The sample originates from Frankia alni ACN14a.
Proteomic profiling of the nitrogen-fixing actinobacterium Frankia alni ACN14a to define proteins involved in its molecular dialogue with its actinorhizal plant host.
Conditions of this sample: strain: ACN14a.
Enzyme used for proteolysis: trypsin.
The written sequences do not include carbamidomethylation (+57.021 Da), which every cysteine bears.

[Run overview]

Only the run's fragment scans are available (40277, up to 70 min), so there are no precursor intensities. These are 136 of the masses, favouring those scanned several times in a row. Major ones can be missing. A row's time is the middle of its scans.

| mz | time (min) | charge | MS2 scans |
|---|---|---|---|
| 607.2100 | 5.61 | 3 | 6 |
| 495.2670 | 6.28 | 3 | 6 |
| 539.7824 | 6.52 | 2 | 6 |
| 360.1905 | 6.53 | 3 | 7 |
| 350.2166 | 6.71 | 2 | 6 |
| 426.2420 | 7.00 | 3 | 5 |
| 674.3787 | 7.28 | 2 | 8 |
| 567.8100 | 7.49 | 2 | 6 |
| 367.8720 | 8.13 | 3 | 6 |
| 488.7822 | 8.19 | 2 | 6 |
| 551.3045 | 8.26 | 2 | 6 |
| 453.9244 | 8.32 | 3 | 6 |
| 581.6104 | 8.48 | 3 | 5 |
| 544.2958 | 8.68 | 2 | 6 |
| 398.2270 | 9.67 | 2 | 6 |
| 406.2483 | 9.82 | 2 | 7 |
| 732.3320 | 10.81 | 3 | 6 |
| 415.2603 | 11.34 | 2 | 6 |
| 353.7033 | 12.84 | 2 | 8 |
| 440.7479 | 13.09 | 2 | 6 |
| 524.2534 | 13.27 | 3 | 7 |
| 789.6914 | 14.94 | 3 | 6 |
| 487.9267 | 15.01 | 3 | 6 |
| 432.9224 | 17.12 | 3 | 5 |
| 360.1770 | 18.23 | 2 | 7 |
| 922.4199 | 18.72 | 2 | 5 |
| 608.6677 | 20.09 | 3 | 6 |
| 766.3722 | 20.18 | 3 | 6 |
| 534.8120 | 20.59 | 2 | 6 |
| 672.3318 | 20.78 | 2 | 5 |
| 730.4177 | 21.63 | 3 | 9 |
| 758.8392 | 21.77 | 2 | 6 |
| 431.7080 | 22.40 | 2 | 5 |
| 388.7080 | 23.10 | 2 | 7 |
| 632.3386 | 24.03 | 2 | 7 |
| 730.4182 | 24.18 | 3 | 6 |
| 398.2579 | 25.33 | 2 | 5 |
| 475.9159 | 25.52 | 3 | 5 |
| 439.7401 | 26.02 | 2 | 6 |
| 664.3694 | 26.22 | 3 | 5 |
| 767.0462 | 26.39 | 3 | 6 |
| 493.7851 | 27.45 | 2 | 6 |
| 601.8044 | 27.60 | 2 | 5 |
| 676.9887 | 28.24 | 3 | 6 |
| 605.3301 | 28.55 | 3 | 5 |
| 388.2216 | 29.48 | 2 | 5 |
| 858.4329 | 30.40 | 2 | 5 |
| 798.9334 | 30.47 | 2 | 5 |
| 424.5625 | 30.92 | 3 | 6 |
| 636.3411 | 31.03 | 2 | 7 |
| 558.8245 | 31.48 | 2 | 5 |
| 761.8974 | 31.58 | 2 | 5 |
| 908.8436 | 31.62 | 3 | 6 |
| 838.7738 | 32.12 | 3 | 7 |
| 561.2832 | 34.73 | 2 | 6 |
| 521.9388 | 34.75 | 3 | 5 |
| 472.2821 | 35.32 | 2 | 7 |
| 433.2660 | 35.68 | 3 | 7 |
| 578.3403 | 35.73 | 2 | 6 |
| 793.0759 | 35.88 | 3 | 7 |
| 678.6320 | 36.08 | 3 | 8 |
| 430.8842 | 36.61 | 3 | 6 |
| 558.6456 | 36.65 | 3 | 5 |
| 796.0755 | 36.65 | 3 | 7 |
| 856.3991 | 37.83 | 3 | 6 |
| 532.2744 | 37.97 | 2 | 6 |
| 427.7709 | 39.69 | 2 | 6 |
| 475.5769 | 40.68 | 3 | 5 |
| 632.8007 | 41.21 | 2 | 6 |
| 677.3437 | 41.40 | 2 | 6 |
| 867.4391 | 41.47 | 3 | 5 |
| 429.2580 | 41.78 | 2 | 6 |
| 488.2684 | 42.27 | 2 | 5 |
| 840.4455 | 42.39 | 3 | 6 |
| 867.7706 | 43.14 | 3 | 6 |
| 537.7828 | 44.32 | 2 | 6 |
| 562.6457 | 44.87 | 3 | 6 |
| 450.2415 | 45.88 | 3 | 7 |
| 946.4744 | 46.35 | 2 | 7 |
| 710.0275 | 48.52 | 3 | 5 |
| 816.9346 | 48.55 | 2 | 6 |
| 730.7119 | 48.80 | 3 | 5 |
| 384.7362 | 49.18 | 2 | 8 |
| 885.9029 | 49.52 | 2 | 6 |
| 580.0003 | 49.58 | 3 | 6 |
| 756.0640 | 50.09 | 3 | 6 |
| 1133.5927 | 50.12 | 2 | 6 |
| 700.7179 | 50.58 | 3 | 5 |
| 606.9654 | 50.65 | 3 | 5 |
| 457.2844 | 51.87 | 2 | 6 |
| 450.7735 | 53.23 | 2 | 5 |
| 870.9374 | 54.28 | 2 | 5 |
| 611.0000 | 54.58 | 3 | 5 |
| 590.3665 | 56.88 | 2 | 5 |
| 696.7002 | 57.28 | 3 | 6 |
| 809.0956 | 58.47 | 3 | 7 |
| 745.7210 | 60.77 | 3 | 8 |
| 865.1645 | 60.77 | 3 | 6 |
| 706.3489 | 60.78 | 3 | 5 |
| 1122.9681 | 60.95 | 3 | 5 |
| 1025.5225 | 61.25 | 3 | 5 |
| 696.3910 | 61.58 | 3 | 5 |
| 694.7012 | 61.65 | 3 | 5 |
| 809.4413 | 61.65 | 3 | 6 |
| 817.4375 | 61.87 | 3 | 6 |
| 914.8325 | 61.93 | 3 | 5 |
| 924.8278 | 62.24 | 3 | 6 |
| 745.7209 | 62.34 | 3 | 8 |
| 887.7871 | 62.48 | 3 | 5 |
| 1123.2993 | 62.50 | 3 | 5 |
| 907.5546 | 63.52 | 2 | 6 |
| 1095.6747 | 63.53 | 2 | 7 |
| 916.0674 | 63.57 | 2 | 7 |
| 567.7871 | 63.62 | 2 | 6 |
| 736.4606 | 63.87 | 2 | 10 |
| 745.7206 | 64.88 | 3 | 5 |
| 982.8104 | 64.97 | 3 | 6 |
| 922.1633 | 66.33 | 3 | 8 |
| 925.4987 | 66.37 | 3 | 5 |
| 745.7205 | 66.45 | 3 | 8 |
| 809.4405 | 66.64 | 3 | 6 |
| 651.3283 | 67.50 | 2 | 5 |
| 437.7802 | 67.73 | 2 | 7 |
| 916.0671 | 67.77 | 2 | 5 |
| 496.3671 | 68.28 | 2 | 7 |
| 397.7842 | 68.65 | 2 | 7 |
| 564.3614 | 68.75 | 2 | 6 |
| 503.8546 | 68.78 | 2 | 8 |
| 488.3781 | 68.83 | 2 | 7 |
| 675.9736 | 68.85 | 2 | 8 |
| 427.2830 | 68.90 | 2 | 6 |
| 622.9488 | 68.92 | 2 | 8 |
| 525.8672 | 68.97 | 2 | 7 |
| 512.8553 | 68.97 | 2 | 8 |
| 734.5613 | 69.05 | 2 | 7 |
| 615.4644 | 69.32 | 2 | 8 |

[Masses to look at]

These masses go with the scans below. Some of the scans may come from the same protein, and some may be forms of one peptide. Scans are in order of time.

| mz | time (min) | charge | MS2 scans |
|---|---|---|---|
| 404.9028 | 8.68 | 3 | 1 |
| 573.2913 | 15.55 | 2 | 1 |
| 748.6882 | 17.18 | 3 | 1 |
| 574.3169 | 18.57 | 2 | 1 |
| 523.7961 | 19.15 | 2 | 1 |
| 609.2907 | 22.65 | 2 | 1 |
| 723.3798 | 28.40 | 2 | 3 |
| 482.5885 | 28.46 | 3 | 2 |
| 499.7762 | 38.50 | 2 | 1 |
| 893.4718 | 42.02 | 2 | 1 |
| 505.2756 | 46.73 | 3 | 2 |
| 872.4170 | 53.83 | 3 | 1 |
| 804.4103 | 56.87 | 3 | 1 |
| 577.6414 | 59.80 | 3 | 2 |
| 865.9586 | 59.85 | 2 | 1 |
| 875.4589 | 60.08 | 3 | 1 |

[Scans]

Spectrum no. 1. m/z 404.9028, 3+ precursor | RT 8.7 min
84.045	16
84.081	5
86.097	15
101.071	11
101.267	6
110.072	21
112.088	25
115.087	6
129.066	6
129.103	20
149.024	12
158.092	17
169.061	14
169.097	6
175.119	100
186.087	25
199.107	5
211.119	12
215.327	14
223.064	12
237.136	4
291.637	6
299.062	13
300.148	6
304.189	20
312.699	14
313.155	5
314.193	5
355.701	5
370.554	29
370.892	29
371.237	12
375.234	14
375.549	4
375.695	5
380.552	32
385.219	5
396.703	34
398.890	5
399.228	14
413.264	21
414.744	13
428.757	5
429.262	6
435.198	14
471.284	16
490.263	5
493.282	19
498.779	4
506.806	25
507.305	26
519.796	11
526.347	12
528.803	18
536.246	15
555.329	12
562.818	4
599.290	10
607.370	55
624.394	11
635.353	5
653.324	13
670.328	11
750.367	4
Sequences that fit:
#1 ARENQALVRR (99%)
Protein: NERD domain-containing protein (FRAAL6637, Q0RBC6)
Peak assignments: 84.045 -> Imm-E-H2O | 86.097 -> Imm-L/I | 101.071 -> Imm-Q | 112.088 -> Imm-R-NH3 | 158.092 -> y1-NH3 | 175.119 -> y1 | 211.119 -> b2-NH3 | 291.637 -> b5-NH3²⁺ | 300.148 -> b5²⁺ | 314.193 -> y2-NH3 | 399.228 -> precursor-NH3³⁺ | 413.264 -> y3-NH3 | 428.757 -> y7²⁺ | 429.262 -> y7²⁺ isotope | 493.282 -> y8²⁺ | 519.796 -> b9²⁺ | 526.347 -> y4-NH3 | 562.818 -> y9-NH3²⁺ | 599.290 -> b5 | 670.328 -> b6

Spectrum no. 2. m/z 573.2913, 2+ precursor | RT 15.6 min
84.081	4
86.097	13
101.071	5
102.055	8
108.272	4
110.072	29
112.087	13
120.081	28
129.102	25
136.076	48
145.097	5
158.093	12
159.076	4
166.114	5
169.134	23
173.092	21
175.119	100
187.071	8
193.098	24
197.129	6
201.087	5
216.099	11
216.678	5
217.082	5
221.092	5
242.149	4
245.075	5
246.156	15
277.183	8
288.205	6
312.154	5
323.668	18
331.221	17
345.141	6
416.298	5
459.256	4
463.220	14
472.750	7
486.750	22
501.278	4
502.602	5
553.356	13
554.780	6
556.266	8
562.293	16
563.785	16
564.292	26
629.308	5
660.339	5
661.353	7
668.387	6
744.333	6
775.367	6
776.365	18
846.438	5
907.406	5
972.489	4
Sequences that fit: no peptide assigned

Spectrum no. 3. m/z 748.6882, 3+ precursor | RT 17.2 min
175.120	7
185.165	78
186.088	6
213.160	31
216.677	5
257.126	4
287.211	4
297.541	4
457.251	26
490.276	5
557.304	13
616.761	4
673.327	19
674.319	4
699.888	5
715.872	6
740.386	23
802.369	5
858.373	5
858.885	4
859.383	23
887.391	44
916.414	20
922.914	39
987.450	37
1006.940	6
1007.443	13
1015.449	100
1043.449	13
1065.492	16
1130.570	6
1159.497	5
Sequences that fit:
#1 LVGQAGGGRGTEGDAGGESEGPAGR at M+2 (99%)
Protein: Uncharacterized protein (FRAAL6006, Q0RD43)
Peak assignments: 175.120 -> y1 | 185.165 -> a2 | 186.088 -> GQ internal | 213.160 -> b2 | 257.126 -> GQA internal | 457.251 -> y5 | 673.327 -> y7 | 802.369 -> y8 | 858.885 -> y19²⁺ | 859.383 -> y9 | 887.391 -> y20²⁺ | 916.414 -> y10 | 922.914 -> y21²⁺ | 987.450 -> y11 | 1006.940 -> y23-NH3²⁺ | 1007.443 -> y23-NH3²⁺ isotope | 1015.449 -> y23²⁺ | 1159.497 -> y13

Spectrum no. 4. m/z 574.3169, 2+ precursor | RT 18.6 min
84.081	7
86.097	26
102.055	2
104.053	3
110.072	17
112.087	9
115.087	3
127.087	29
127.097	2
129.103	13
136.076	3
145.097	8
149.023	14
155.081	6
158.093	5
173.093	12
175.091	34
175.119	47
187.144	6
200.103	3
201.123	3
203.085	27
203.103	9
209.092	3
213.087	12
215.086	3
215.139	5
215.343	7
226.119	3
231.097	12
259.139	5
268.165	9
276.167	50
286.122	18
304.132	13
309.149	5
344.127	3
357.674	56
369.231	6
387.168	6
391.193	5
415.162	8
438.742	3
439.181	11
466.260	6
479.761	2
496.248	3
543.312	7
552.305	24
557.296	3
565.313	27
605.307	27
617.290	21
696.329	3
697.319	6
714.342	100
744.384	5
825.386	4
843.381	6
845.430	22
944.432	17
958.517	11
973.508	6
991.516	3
Sequences that fit:
#1 ATITRPTMTR (90%)
Protein: NERD domain-containing protein (FRAAL6637, Q0RBC6)
Peak assignments: 86.097 -> Imm-L/I | 104.053 -> Imm-M | 112.087 -> Imm-R-NH3 | 145.097 -> a2 | 155.081 -> b2-H2O | 158.093 -> y1-NH3 | 173.093 -> b2 | 175.119 -> y1 | 259.139 -> y2-NH3 | 268.165 -> b3-H2O | 276.167 -> y2 | 479.761 -> y8-NH3²⁺ | 565.313 -> precursor-H2O²⁺ | 605.307 -> y5 | 744.384 -> y6-NH3 | 845.430 -> y7-NH3 | 958.517 -> y8-NH3 | 973.508 -> b9
Probable co-eluting peptide: AMTEPPEDTR (2+), giving 203.085 -> b2 | 304.132 -> b3 | 391.193 -> y3 | 617.290 -> y5 | 714.342 -> y6 | 843.381 -> y7 | 944.432 -> y8

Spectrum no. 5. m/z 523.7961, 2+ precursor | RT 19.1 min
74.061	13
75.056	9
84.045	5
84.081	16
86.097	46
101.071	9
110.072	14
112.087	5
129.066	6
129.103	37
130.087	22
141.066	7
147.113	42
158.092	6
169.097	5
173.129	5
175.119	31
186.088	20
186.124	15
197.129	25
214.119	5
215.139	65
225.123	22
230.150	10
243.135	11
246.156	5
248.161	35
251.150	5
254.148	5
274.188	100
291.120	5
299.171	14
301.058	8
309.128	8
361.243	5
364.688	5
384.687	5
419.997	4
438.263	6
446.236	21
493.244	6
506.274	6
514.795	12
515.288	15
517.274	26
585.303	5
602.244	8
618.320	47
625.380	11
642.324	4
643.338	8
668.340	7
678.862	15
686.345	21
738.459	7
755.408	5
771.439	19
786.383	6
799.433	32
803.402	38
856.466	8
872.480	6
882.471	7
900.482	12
Sequences that fit:
#1 GERELTLTK (99%)
Protein: Transcriptional regulatory protein (FRAAL1850, Q0RPN0)
Peak assignments: 74.061 -> Imm-T | 84.045 -> Imm-E-H2O | 84.081 -> Imm-K-NH3 | 86.097 -> Imm-L/I | 112.087 -> Imm-R-NH3 | 129.103 -> y1-H2O | 130.087 -> y1-NH3 | 147.113 -> y1 | 230.150 -> y2-H2O | 248.161 -> y2 | 361.243 -> y3 | 514.795 -> precursor-H2O²⁺ | 515.288 -> precursor-NH3²⁺ | 585.303 -> b5 | 668.340 -> b6-H2O | 686.345 -> b6 | 771.439 -> a7 | 799.433 -> b7 | 872.480 -> a8 | 882.471 -> b8-H2O | 900.482 -> b8
Probable co-eluting peptide: ELGQTAGDVR (2+), giving 175.119 -> y1 | 243.135 -> b2 | 274.188 -> y2 | 446.236 -> y4 | 517.274 -> y5 | 618.320 -> y6 | 803.402 -> y8

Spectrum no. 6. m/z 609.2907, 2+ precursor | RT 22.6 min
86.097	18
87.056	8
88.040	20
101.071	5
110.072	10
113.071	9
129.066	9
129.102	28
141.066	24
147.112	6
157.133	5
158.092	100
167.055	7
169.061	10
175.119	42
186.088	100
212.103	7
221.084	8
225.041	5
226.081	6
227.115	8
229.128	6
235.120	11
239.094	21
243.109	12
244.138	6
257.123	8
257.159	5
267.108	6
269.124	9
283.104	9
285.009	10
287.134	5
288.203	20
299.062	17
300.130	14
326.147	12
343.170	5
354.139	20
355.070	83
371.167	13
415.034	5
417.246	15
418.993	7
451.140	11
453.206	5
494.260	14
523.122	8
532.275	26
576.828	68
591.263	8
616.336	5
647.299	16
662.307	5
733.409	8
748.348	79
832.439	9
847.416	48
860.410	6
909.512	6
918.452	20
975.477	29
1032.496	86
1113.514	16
Sequences that fit:
#1 NAGGAVTDDEIR (99%)
Protein: carbonic anhydrase (FRAAL4889, Q0RG59)
Peak assignments: 86.097 -> Imm-L/I | 87.056 -> a1 | 88.040 -> Imm-D | 101.071 -> AG-CO internal | 129.066 -> AG internal | 158.092 -> a2 | 169.061 -> b2-NH3 | 175.119 -> y1 | 186.088 -> b2 | 226.081 -> b3-NH3 | 243.109 -> b3 | 257.123 -> AGGA internal | 283.104 -> b4-NH3 | 288.203 -> y2 | 300.130 -> b4 | 343.170 -> a5 | 354.139 -> b5-NH3 | 371.167 -> b5 | 417.246 -> y3 | 453.206 -> b6-NH3 | 532.275 -> y4 | 647.299 -> y5 | 748.348 -> y6 | 847.416 -> y7 | 918.452 -> y8 | 975.477 -> y9 | 1032.496 -> y10

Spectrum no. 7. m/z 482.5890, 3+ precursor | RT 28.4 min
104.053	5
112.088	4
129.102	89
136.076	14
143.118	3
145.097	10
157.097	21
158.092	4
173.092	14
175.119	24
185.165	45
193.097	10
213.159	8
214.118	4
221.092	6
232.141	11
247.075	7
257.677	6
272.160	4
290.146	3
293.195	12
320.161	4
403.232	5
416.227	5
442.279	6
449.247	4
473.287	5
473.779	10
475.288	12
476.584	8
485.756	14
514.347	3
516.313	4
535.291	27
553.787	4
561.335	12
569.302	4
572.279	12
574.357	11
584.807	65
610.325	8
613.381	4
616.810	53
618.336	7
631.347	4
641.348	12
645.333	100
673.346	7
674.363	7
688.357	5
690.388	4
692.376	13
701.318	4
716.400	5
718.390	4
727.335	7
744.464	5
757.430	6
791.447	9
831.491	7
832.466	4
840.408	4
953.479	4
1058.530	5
Sequences that fit:
#1 GVGYVLREPAGDRG (99%)
Protein: Transcriptional regulatory protein (FRAAL1850, Q0RPN0)
Peak assignments: 112.088 -> Imm-R-NH3 | 129.102 -> a2 | 136.076 -> Imm-Y | 157.097 -> b2 | 214.118 -> b3 | 232.141 -> y2 | 320.161 -> VGY internal | 476.584 -> precursor-H2O³⁺ | 485.756 -> y9²⁺ | 535.291 -> y10²⁺ | 572.279 -> y6 | 645.333 -> y12²⁺ | 701.318 -> y7 | 953.479 -> y9-NH3

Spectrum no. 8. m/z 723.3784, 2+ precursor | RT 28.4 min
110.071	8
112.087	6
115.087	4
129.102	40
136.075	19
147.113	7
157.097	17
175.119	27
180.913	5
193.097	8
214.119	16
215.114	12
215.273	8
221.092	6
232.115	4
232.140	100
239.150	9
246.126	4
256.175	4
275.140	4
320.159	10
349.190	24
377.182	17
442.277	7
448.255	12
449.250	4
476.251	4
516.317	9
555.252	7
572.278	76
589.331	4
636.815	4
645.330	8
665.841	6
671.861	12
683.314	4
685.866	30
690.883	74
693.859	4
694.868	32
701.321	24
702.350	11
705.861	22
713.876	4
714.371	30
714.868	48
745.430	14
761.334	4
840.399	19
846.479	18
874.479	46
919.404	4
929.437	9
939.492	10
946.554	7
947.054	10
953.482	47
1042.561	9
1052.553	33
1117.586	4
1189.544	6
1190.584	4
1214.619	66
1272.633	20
Same neutral mass as scan 7, at another charge and at about the same time. Recurring here: scan 7's b2, b3, y2, y6, y7 and y12²⁺.
Sequences that fit:
#1 GVGYVLREPAGDRG (99%)
Protein: Transcriptional regulatory protein (FRAAL1850, Q0RPN0)
Peak assignments: 112.087 -> Imm-R-NH3 | 129.102 -> a2 | 136.075 -> Imm-Y | 157.097 -> b2 | 193.097 -> GY-CO internal | 214.119 -> b3 | 215.114 -> y2-NH3 | 221.092 -> GY internal | 232.140 -> y2 | 320.159 -> VGY internal | 377.182 -> b4 | 448.255 -> a5 | 476.251 -> b5 | 555.252 -> y6-NH3 | 572.278 -> y6 | 589.331 -> b6 | 636.815 -> y12-NH3²⁺ | 645.330 -> y12²⁺ | 683.314 -> y7-H2O | 685.866 -> b13²⁺ | 694.868 -> y13²⁺ | 701.321 -> y7 | 714.371 -> precursor-H2O²⁺ | 714.868 -> precursor-NH3²⁺ | 745.430 -> b7 | 840.399 -> y8-NH3 | 846.479 -> a8 | 874.479 -> b8 | 953.482 -> y9-NH3 | 1042.561 -> b10 | 1052.553 -> y10-NH3 | 1214.619 -> b12 | 1272.633 -> y12-NH3

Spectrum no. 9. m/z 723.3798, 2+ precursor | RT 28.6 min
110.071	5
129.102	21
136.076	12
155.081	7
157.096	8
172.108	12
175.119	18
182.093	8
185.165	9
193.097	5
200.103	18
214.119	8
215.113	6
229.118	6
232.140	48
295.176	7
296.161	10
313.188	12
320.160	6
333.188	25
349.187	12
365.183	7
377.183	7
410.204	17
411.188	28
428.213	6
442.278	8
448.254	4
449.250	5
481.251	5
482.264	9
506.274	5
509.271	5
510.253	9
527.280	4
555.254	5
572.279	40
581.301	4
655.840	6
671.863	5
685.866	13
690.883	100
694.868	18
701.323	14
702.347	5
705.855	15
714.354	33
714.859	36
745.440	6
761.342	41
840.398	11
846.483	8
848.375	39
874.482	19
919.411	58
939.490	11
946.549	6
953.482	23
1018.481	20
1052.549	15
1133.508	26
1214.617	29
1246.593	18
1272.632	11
Same neutral mass as scan 7, in a different charge state and at about the same time. Recurring here: scan 7's b2, b3, y2, y6 and y7.
Sequences that fit:
#1 GVGYVLREPAGDRG (99%)
Protein: Transcriptional regulatory protein (FRAAL1850, Q0RPN0)
Peak assignments: 129.102 -> a2 | 136.076 -> Imm-Y | 157.096 -> b2 | 214.119 -> b3 | 215.113 -> y2-NH3 | 232.140 -> y2 | 320.160 -> VGY internal | 349.187 -> a4 | 377.183 -> b4 | 555.254 -> y6-NH3 | 572.279 -> y6 | 685.866 -> b13²⁺ | 694.868 -> y13²⁺ | 701.323 -> y7 | 714.859 -> precursor-NH3²⁺ | 745.440 -> b7 | 840.398 -> y8-NH3 | 846.483 -> a8 | 874.482 -> b8 | 953.482 -> y9-NH3 | 1052.549 -> y10-NH3 | 1214.617 -> b12 | 1272.632 -> y12-NH3

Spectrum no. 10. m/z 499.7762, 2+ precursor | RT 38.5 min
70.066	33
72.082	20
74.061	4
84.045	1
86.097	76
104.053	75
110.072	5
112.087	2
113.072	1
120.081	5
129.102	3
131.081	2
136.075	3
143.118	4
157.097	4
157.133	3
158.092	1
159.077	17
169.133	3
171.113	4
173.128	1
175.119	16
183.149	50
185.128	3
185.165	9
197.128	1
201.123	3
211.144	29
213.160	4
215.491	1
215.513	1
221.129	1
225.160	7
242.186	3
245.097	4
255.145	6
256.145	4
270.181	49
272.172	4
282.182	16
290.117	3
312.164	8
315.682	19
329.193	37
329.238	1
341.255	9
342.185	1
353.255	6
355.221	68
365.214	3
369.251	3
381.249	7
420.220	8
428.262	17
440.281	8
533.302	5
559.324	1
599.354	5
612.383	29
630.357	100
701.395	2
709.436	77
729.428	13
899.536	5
Sequences that fit:
#1 TGMPLAVPGR (98%)
Protein: NERD domain-containing protein (FRAAL6637, Q0RBC6)
Peak assignments: 70.066 -> Imm-P | 72.082 -> Imm-V | 74.061 -> a1 | 86.097 -> Imm-L/I | 104.053 -> Imm-M | 112.087 -> Imm-R-NH3 | 131.081 -> a2 | 143.118 -> AV-CO internal | 157.133 -> LA-CO internal | 158.092 -> y1-NH3 | 159.077 -> b2 | 169.133 -> VP-CO internal | 171.113 -> AV internal | 175.119 -> y1 | 183.149 -> PL-CO internal | 185.128 -> LA internal | 197.128 -> VP internal | 211.144 -> PL internal | 282.182 -> PLA internal | 290.117 -> b3 | 312.164 -> y3-NH3 | 329.193 -> y3 | 342.185 -> MPL internal | 355.221 -> y7²⁺ | 381.249 -> PLAV internal | 428.262 -> y4 | 612.383 -> y6 | 709.436 -> y7

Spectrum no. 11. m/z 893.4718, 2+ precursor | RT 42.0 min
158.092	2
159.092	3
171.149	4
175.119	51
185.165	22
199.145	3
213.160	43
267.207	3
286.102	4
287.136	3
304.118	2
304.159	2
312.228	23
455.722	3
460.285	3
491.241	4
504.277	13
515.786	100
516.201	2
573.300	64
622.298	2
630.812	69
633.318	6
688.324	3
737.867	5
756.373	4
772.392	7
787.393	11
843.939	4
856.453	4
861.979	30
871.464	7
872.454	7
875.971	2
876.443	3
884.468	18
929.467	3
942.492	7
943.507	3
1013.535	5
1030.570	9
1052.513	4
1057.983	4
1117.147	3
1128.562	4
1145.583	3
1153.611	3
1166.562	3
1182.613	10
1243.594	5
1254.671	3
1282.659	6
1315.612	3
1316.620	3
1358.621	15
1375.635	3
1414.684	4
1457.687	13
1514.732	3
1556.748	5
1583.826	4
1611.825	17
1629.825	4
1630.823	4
Sequences that fit:
#1 VLVVDDDAAVRESLER (99%)
Protein: Transcriptional regulatory protein (FRAAL1850, Q0RPN0)
Peak assignments: 158.092 -> y1-NH3 | 171.149 -> VV-CO internal | 175.119 -> y1 | 185.165 -> a2 | 199.145 -> VV internal | 213.160 -> b2 | 287.136 -> y2-NH3 | 304.159 -> y2 | 312.228 -> b3 | 504.277 -> y4 | 515.786 -> y9²⁺ | 573.300 -> y10²⁺ | 622.298 -> y11-NH3²⁺ | 630.812 -> y11²⁺ | 633.318 -> y5 | 688.324 -> y12²⁺ | 737.867 -> y13²⁺ | 756.373 -> b7 | 772.392 -> y6-NH3 | 787.393 -> y14²⁺ | 843.939 -> y15²⁺ | 871.464 -> y7-NH3 | 884.468 -> precursor-H2O²⁺ | 942.492 -> y8-NH3 | 1013.535 -> y9-NH3 | 1030.570 -> y9 | 1128.562 -> y10-NH3 | 1145.583 -> y10 | 1153.611 -> b11 | 1243.594 -> y11-NH3 | 1254.671 -> a12 | 1282.659 -> b12 | 1358.621 -> y12-NH3 | 1375.635 -> y12 | 1457.687 -> y13-NH3 | 1556.748 -> y14-NH3 | 1583.826 -> a15 | 1611.825 -> b15

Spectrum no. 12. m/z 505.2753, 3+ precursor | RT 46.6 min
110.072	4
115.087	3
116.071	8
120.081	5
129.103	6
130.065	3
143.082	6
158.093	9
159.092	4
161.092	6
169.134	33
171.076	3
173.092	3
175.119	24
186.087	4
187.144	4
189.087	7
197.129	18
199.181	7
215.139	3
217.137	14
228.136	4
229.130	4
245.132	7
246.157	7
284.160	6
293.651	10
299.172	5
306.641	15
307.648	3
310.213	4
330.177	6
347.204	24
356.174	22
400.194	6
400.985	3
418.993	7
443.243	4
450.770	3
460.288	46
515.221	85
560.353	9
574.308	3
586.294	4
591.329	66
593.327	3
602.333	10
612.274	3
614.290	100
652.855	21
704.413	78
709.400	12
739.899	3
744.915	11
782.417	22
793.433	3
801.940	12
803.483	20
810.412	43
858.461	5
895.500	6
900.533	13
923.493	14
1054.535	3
Sequences that fit:
#1 ARGDDVPVLMLTAR (99%)
Protein: Transcriptional regulatory protein (FRAAL1850, Q0RPN0)
Peak assignments: 158.093 -> y1-NH3 | 169.134 -> VP-CO internal | 173.092 -> TA internal | 175.119 -> y1 | 187.144 -> LT-CO internal | 197.129 -> VP internal | 215.139 -> LT internal | 217.137 -> LM-CO internal | 229.130 -> y2-NH3 | 245.132 -> LM internal | 246.157 -> y2 | 307.648 -> b6²⁺ | 310.213 -> PVL internal | 330.177 -> y3-NH3 | 347.204 -> y3 | 356.174 -> b7²⁺ | 400.194 -> b4 | 450.770 -> y8²⁺ | 460.288 -> y4 | 515.221 -> b5 | 586.294 -> a6 | 591.329 -> y5 | 614.290 -> b6 | 704.413 -> y6 | 782.417 -> a8 | 803.483 -> y7 | 810.412 -> b8 | 895.500 -> a9 | 900.533 -> y8 | 923.493 -> b9 | 1054.535 -> b10

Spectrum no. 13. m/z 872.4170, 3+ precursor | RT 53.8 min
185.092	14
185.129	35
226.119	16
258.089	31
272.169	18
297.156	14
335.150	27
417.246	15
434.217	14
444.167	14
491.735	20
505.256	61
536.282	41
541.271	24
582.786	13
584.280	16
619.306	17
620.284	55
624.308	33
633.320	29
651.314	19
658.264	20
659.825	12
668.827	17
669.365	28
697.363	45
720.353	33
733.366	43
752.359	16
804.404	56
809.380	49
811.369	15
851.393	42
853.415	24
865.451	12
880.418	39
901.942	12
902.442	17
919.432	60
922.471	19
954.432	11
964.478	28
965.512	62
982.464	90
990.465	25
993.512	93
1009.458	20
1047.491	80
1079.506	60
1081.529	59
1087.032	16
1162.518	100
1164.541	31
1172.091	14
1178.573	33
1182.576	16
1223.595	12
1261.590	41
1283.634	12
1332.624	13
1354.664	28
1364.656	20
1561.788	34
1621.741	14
Sequences that fit:
#1 SLRFEGYEVTTAVDGADALDAVCR (99%)
Protein: Transcriptional regulatory protein (FRAAL1850, Q0RPN0)
Peak assignments: 185.129 -> AL internal | 335.150 -> y2 | 434.217 -> y3 | 491.735 -> b8²⁺ | 505.256 -> y4 | 541.271 -> b9²⁺ | 582.786 -> b10-H2O²⁺ | 620.284 -> y5 | 633.320 -> b11-H2O²⁺ | 668.827 -> b12-H2O²⁺ | 733.366 -> y6 | 804.404 -> y7 | 853.415 -> b7 | 919.432 -> y8 | 982.464 -> b8 | 990.465 -> y9 | 1047.491 -> y10 | 1081.529 -> b9 | 1162.518 -> y11 | 1182.576 -> b10 | 1261.590 -> y12 | 1283.634 -> b11 | 1332.624 -> y13 | 1354.664 -> b12

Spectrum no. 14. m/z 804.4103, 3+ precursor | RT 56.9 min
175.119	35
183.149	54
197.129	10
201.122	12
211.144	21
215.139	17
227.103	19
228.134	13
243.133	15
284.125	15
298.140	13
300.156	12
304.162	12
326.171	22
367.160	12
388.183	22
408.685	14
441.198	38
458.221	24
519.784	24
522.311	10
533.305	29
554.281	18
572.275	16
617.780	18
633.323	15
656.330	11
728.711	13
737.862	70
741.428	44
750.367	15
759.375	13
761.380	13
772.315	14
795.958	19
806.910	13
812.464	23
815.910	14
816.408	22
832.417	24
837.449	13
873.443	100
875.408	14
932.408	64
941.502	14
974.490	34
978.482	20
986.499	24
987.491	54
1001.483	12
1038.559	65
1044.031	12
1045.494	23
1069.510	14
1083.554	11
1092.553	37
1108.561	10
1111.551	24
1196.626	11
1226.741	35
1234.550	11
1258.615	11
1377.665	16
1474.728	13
Sequences that fit:
#1 AGVPIDDILTSAFHTPAGDGTSLR (90%)
Protein: Uncharacterized protein (FRAAL6006, Q0RD43)
Peak assignments: 175.119 -> y1 | 228.134 -> b3 | 326.171 -> PID internal | 441.198 -> PIDD internal | 533.305 -> y5 | 554.281 -> PIDDI internal | 656.330 -> y13-H2O²⁺ | 750.367 -> y15-H2O²⁺ | 759.375 -> y15²⁺ | 806.910 -> y16-H2O²⁺ | 815.910 -> y16²⁺ | 816.408 -> y16²⁺ isotope | 873.443 -> y9 | 974.490 -> y10 | 978.482 -> y19-H2O²⁺ | 987.491 -> y19²⁺ | 1044.031 -> y20²⁺ | 1083.554 -> y21-H2O²⁺ | 1092.553 -> y21²⁺ | 1111.551 -> y11 | 1258.615 -> y12

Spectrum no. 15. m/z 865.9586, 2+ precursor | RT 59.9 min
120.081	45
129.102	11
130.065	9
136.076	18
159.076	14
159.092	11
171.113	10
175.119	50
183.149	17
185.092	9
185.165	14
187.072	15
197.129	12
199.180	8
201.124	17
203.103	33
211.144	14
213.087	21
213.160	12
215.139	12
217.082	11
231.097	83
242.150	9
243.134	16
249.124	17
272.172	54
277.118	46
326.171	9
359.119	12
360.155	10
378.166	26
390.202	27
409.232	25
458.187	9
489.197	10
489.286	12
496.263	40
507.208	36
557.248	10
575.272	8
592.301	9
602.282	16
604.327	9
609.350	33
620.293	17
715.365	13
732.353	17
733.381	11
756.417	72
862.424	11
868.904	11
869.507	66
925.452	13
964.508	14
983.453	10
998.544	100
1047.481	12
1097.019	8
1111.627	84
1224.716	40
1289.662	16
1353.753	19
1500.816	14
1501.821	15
Sequences that fit:
#1 TEFELLELFLSHPR (99%)
Protein: Transcriptional regulatory protein (FRAAL1850, Q0RPN0)
Peak assignments: 120.081 -> Imm-F | 175.119 -> y1 | 201.124 -> LS internal | 203.103 -> a2 | 213.087 -> b2-H2O | 215.139 -> EL-CO internal | 231.097 -> b2 | 243.134 -> EL internal | 249.124 -> EF-CO internal | 272.172 -> y2 | 277.118 -> EF internal | 360.155 -> b3-H2O | 378.166 -> b3 | 390.202 -> FEL internal | 409.232 -> y3 | 489.197 -> b4-H2O | 496.263 -> y4 | 507.208 -> b4 | 592.301 -> a5 | 602.282 -> b5-H2O | 609.350 -> y5 | 620.293 -> b5 | 715.365 -> b6-H2O | 733.381 -> b6 | 756.417 -> y6 | 862.424 -> b7 | 869.507 -> y7 | 998.544 -> y8 | 1111.627 -> y9 | 1224.716 -> y10 | 1353.753 -> y11 | 1500.816 -> y12 | 1501.821 -> y12 isotope

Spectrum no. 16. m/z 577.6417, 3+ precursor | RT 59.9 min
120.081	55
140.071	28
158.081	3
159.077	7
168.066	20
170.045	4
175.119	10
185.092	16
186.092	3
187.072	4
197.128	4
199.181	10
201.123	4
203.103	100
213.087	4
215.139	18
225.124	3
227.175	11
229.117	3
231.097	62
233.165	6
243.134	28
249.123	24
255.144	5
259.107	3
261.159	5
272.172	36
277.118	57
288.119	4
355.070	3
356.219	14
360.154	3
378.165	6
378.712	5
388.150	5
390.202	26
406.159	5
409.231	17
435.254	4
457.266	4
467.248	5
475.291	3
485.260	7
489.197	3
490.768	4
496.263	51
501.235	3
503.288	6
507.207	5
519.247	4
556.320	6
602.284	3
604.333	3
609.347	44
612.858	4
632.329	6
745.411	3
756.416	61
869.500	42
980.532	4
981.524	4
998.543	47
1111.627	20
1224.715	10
The same neutral mass as scan 15, in a different charge state and at about the same time. Recurring here: scan 15's y3, y4, y5, y6, y7, y8, y9 and y10.
Sequences that fit:
#1 TEFELLELFLSHPR (99%)
Protein: Transcriptional regulatory protein (FRAAL1850, Q0RPN0)
Peak assignments: 120.081 -> Imm-F | 175.119 -> y1 | 199.181 -> LL-CO internal | 201.123 -> LS internal | 203.103 -> a2 | 213.087 -> b2-H2O | 215.139 -> EL-CO internal | 225.124 -> EL-H2O internal | 227.175 -> LL internal | 231.097 -> b2 | 233.165 -> LF-CO internal | 243.134 -> EL internal | 249.123 -> EF-CO internal | 255.144 -> y2-NH3 | 259.107 -> EF-H2O internal | 261.159 -> LF internal | 272.172 -> y2 | 277.118 -> EF internal | 356.219 -> ELL internal | 360.154 -> b3-H2O | 378.165 -> b3 | 378.712 -> y6²⁺ | 388.150 -> EFE-H2O internal | 390.202 -> FEL internal | 406.159 -> EFE internal | 409.231 -> y3 | 435.254 -> y7²⁺ | 485.260 -> ELLE internal | 489.197 -> b4-H2O | 490.768 -> y8-H2O²⁺ | 496.263 -> y4 | 503.288 -> FELL internal | 507.207 -> b4 | 519.247 -> EFEL internal | 556.320 -> y9²⁺ | 602.284 -> b5-H2O | 609.347 -> y5 | 612.858 -> y10²⁺ | 756.416 -> y6 | 869.500 -> y7 | 980.532 -> y8-H2O | 981.524 -> y8-NH3 | 998.543 -> y8 | 1111.627 -> y9 | 1224.715 -> y10

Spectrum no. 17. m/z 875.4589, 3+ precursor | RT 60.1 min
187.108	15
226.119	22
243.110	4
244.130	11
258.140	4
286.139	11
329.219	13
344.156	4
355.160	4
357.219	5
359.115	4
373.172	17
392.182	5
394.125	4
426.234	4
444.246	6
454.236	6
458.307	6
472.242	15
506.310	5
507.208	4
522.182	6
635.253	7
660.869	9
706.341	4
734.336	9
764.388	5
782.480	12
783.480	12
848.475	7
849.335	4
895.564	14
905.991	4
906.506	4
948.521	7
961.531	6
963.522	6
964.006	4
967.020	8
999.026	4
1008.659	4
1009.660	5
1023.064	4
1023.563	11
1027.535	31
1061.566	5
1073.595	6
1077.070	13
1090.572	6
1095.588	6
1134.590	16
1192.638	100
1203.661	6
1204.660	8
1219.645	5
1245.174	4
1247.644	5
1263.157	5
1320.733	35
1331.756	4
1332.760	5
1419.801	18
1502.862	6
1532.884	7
Sequences that fit:
#1 VSGLDVGADDYLVKPFALEELFAR (99%)
Protein: Transcriptional regulatory protein (FRAAL1850, Q0RPN0)
Peak assignments: 187.108 -> b2 | 226.119 -> b3-H2O | 244.130 -> b3 | 286.139 -> GLD internal | 329.219 -> a4 | 357.219 -> b4 | 373.172 -> SGLD internal | 392.182 -> DYL internal | 394.125 -> DDY internal | 444.246 -> a5 | 454.236 -> b5-H2O | 472.242 -> b5 | 506.310 -> y4 | 507.208 -> DDYL internal | 660.869 -> y11²⁺ | 764.388 -> y6 | 848.475 -> y14²⁺ | 905.991 -> y15²⁺ | 948.521 -> y8 | 999.026 -> y17²⁺ | 1027.535 -> y18²⁺ | 1077.070 -> y19²⁺ | 1095.588 -> y9 | 1134.590 -> y20²⁺ | 1192.638 -> y10 | 1219.645 -> y22²⁺ | 1263.157 -> y23²⁺ | 1320.733 -> y11 | 1419.801 -> y12 | 1532.884 -> y13

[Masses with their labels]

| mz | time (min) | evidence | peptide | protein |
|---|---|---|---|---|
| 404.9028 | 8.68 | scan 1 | ARENQALVRR | NERD domain-containing protein (Q0RBC6) |
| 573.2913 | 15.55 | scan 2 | unassigned | - |
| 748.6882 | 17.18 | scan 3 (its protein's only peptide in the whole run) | LVGQAGGGRGTEGDAGGESEGPAGR at M+2 | Uncharacterized protein (Q0RD43) (rests on one peptide) |
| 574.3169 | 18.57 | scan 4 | ATITRPTMTR | NERD domain-containing protein (Q0RBC6) |
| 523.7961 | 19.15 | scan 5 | GERELTLTK | Transcriptional regulatory protein (Q0RPN0) |
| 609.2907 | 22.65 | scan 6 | NAGGAVTDDEIR | carbonic anhydrase (Q0RG59) |
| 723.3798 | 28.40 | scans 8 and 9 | GVGYVLREPAGDRG | Transcriptional regulatory protein (Q0RPN0) |
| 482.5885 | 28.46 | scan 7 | GVGYVLREPAGDRG | Transcriptional regulatory protein (Q0RPN0) |
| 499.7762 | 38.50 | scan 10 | TGMPLAVPGR | NERD domain-containing protein (Q0RBC6) |
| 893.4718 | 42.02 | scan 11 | VLVVDDDAAVRESLER | Transcriptional regulatory protein (Q0RPN0) |
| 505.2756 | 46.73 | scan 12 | ARGDDVPVLMLTAR | Transcriptional regulatory protein (Q0RPN0) |
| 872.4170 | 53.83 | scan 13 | SLRFEGYEVTTAVDGADALDAVCR | Transcriptional regulatory protein (Q0RPN0) |
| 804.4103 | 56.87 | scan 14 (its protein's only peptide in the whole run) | AGVPIDDILTSAFHTPAGDGTSLR | Uncharacterized protein (Q0RD43) (rests on one peptide) |
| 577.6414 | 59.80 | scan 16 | TEFELLELFLSHPR | Transcriptional regulatory protein (Q0RPN0) |
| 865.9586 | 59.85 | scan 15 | TEFELLELFLSHPR | Transcriptional regulatory protein (Q0RPN0) |
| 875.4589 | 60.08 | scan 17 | VSGLDVGADDYLVKPFALEELFAR | Transcriptional regulatory protein (Q0RPN0) |

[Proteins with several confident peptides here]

- Scans 1, 4 and 10: 3 peptides of NERD domain-containing protein (FRAAL6637, Q0RBC6). These scans cover residues 2-11, 26-35 and 317-326 of its 414 residues.
- Scans 3 and 14: 2 peptides of Uncharacterized protein (FRAAL6006, Q0RD43). These scans cover residues 122-145 and 299-323 of its 334 residues.
- Scans 5, 7, 8, 9, 11, 12, 13, 15, 16 and 17: 7 peptides of Transcriptional regulatory protein (FRAAL1850, Q0RPN0). These scans cover residues 10-49, 75-88, 95-118, 166-188 and 237-250 of its 250 residues.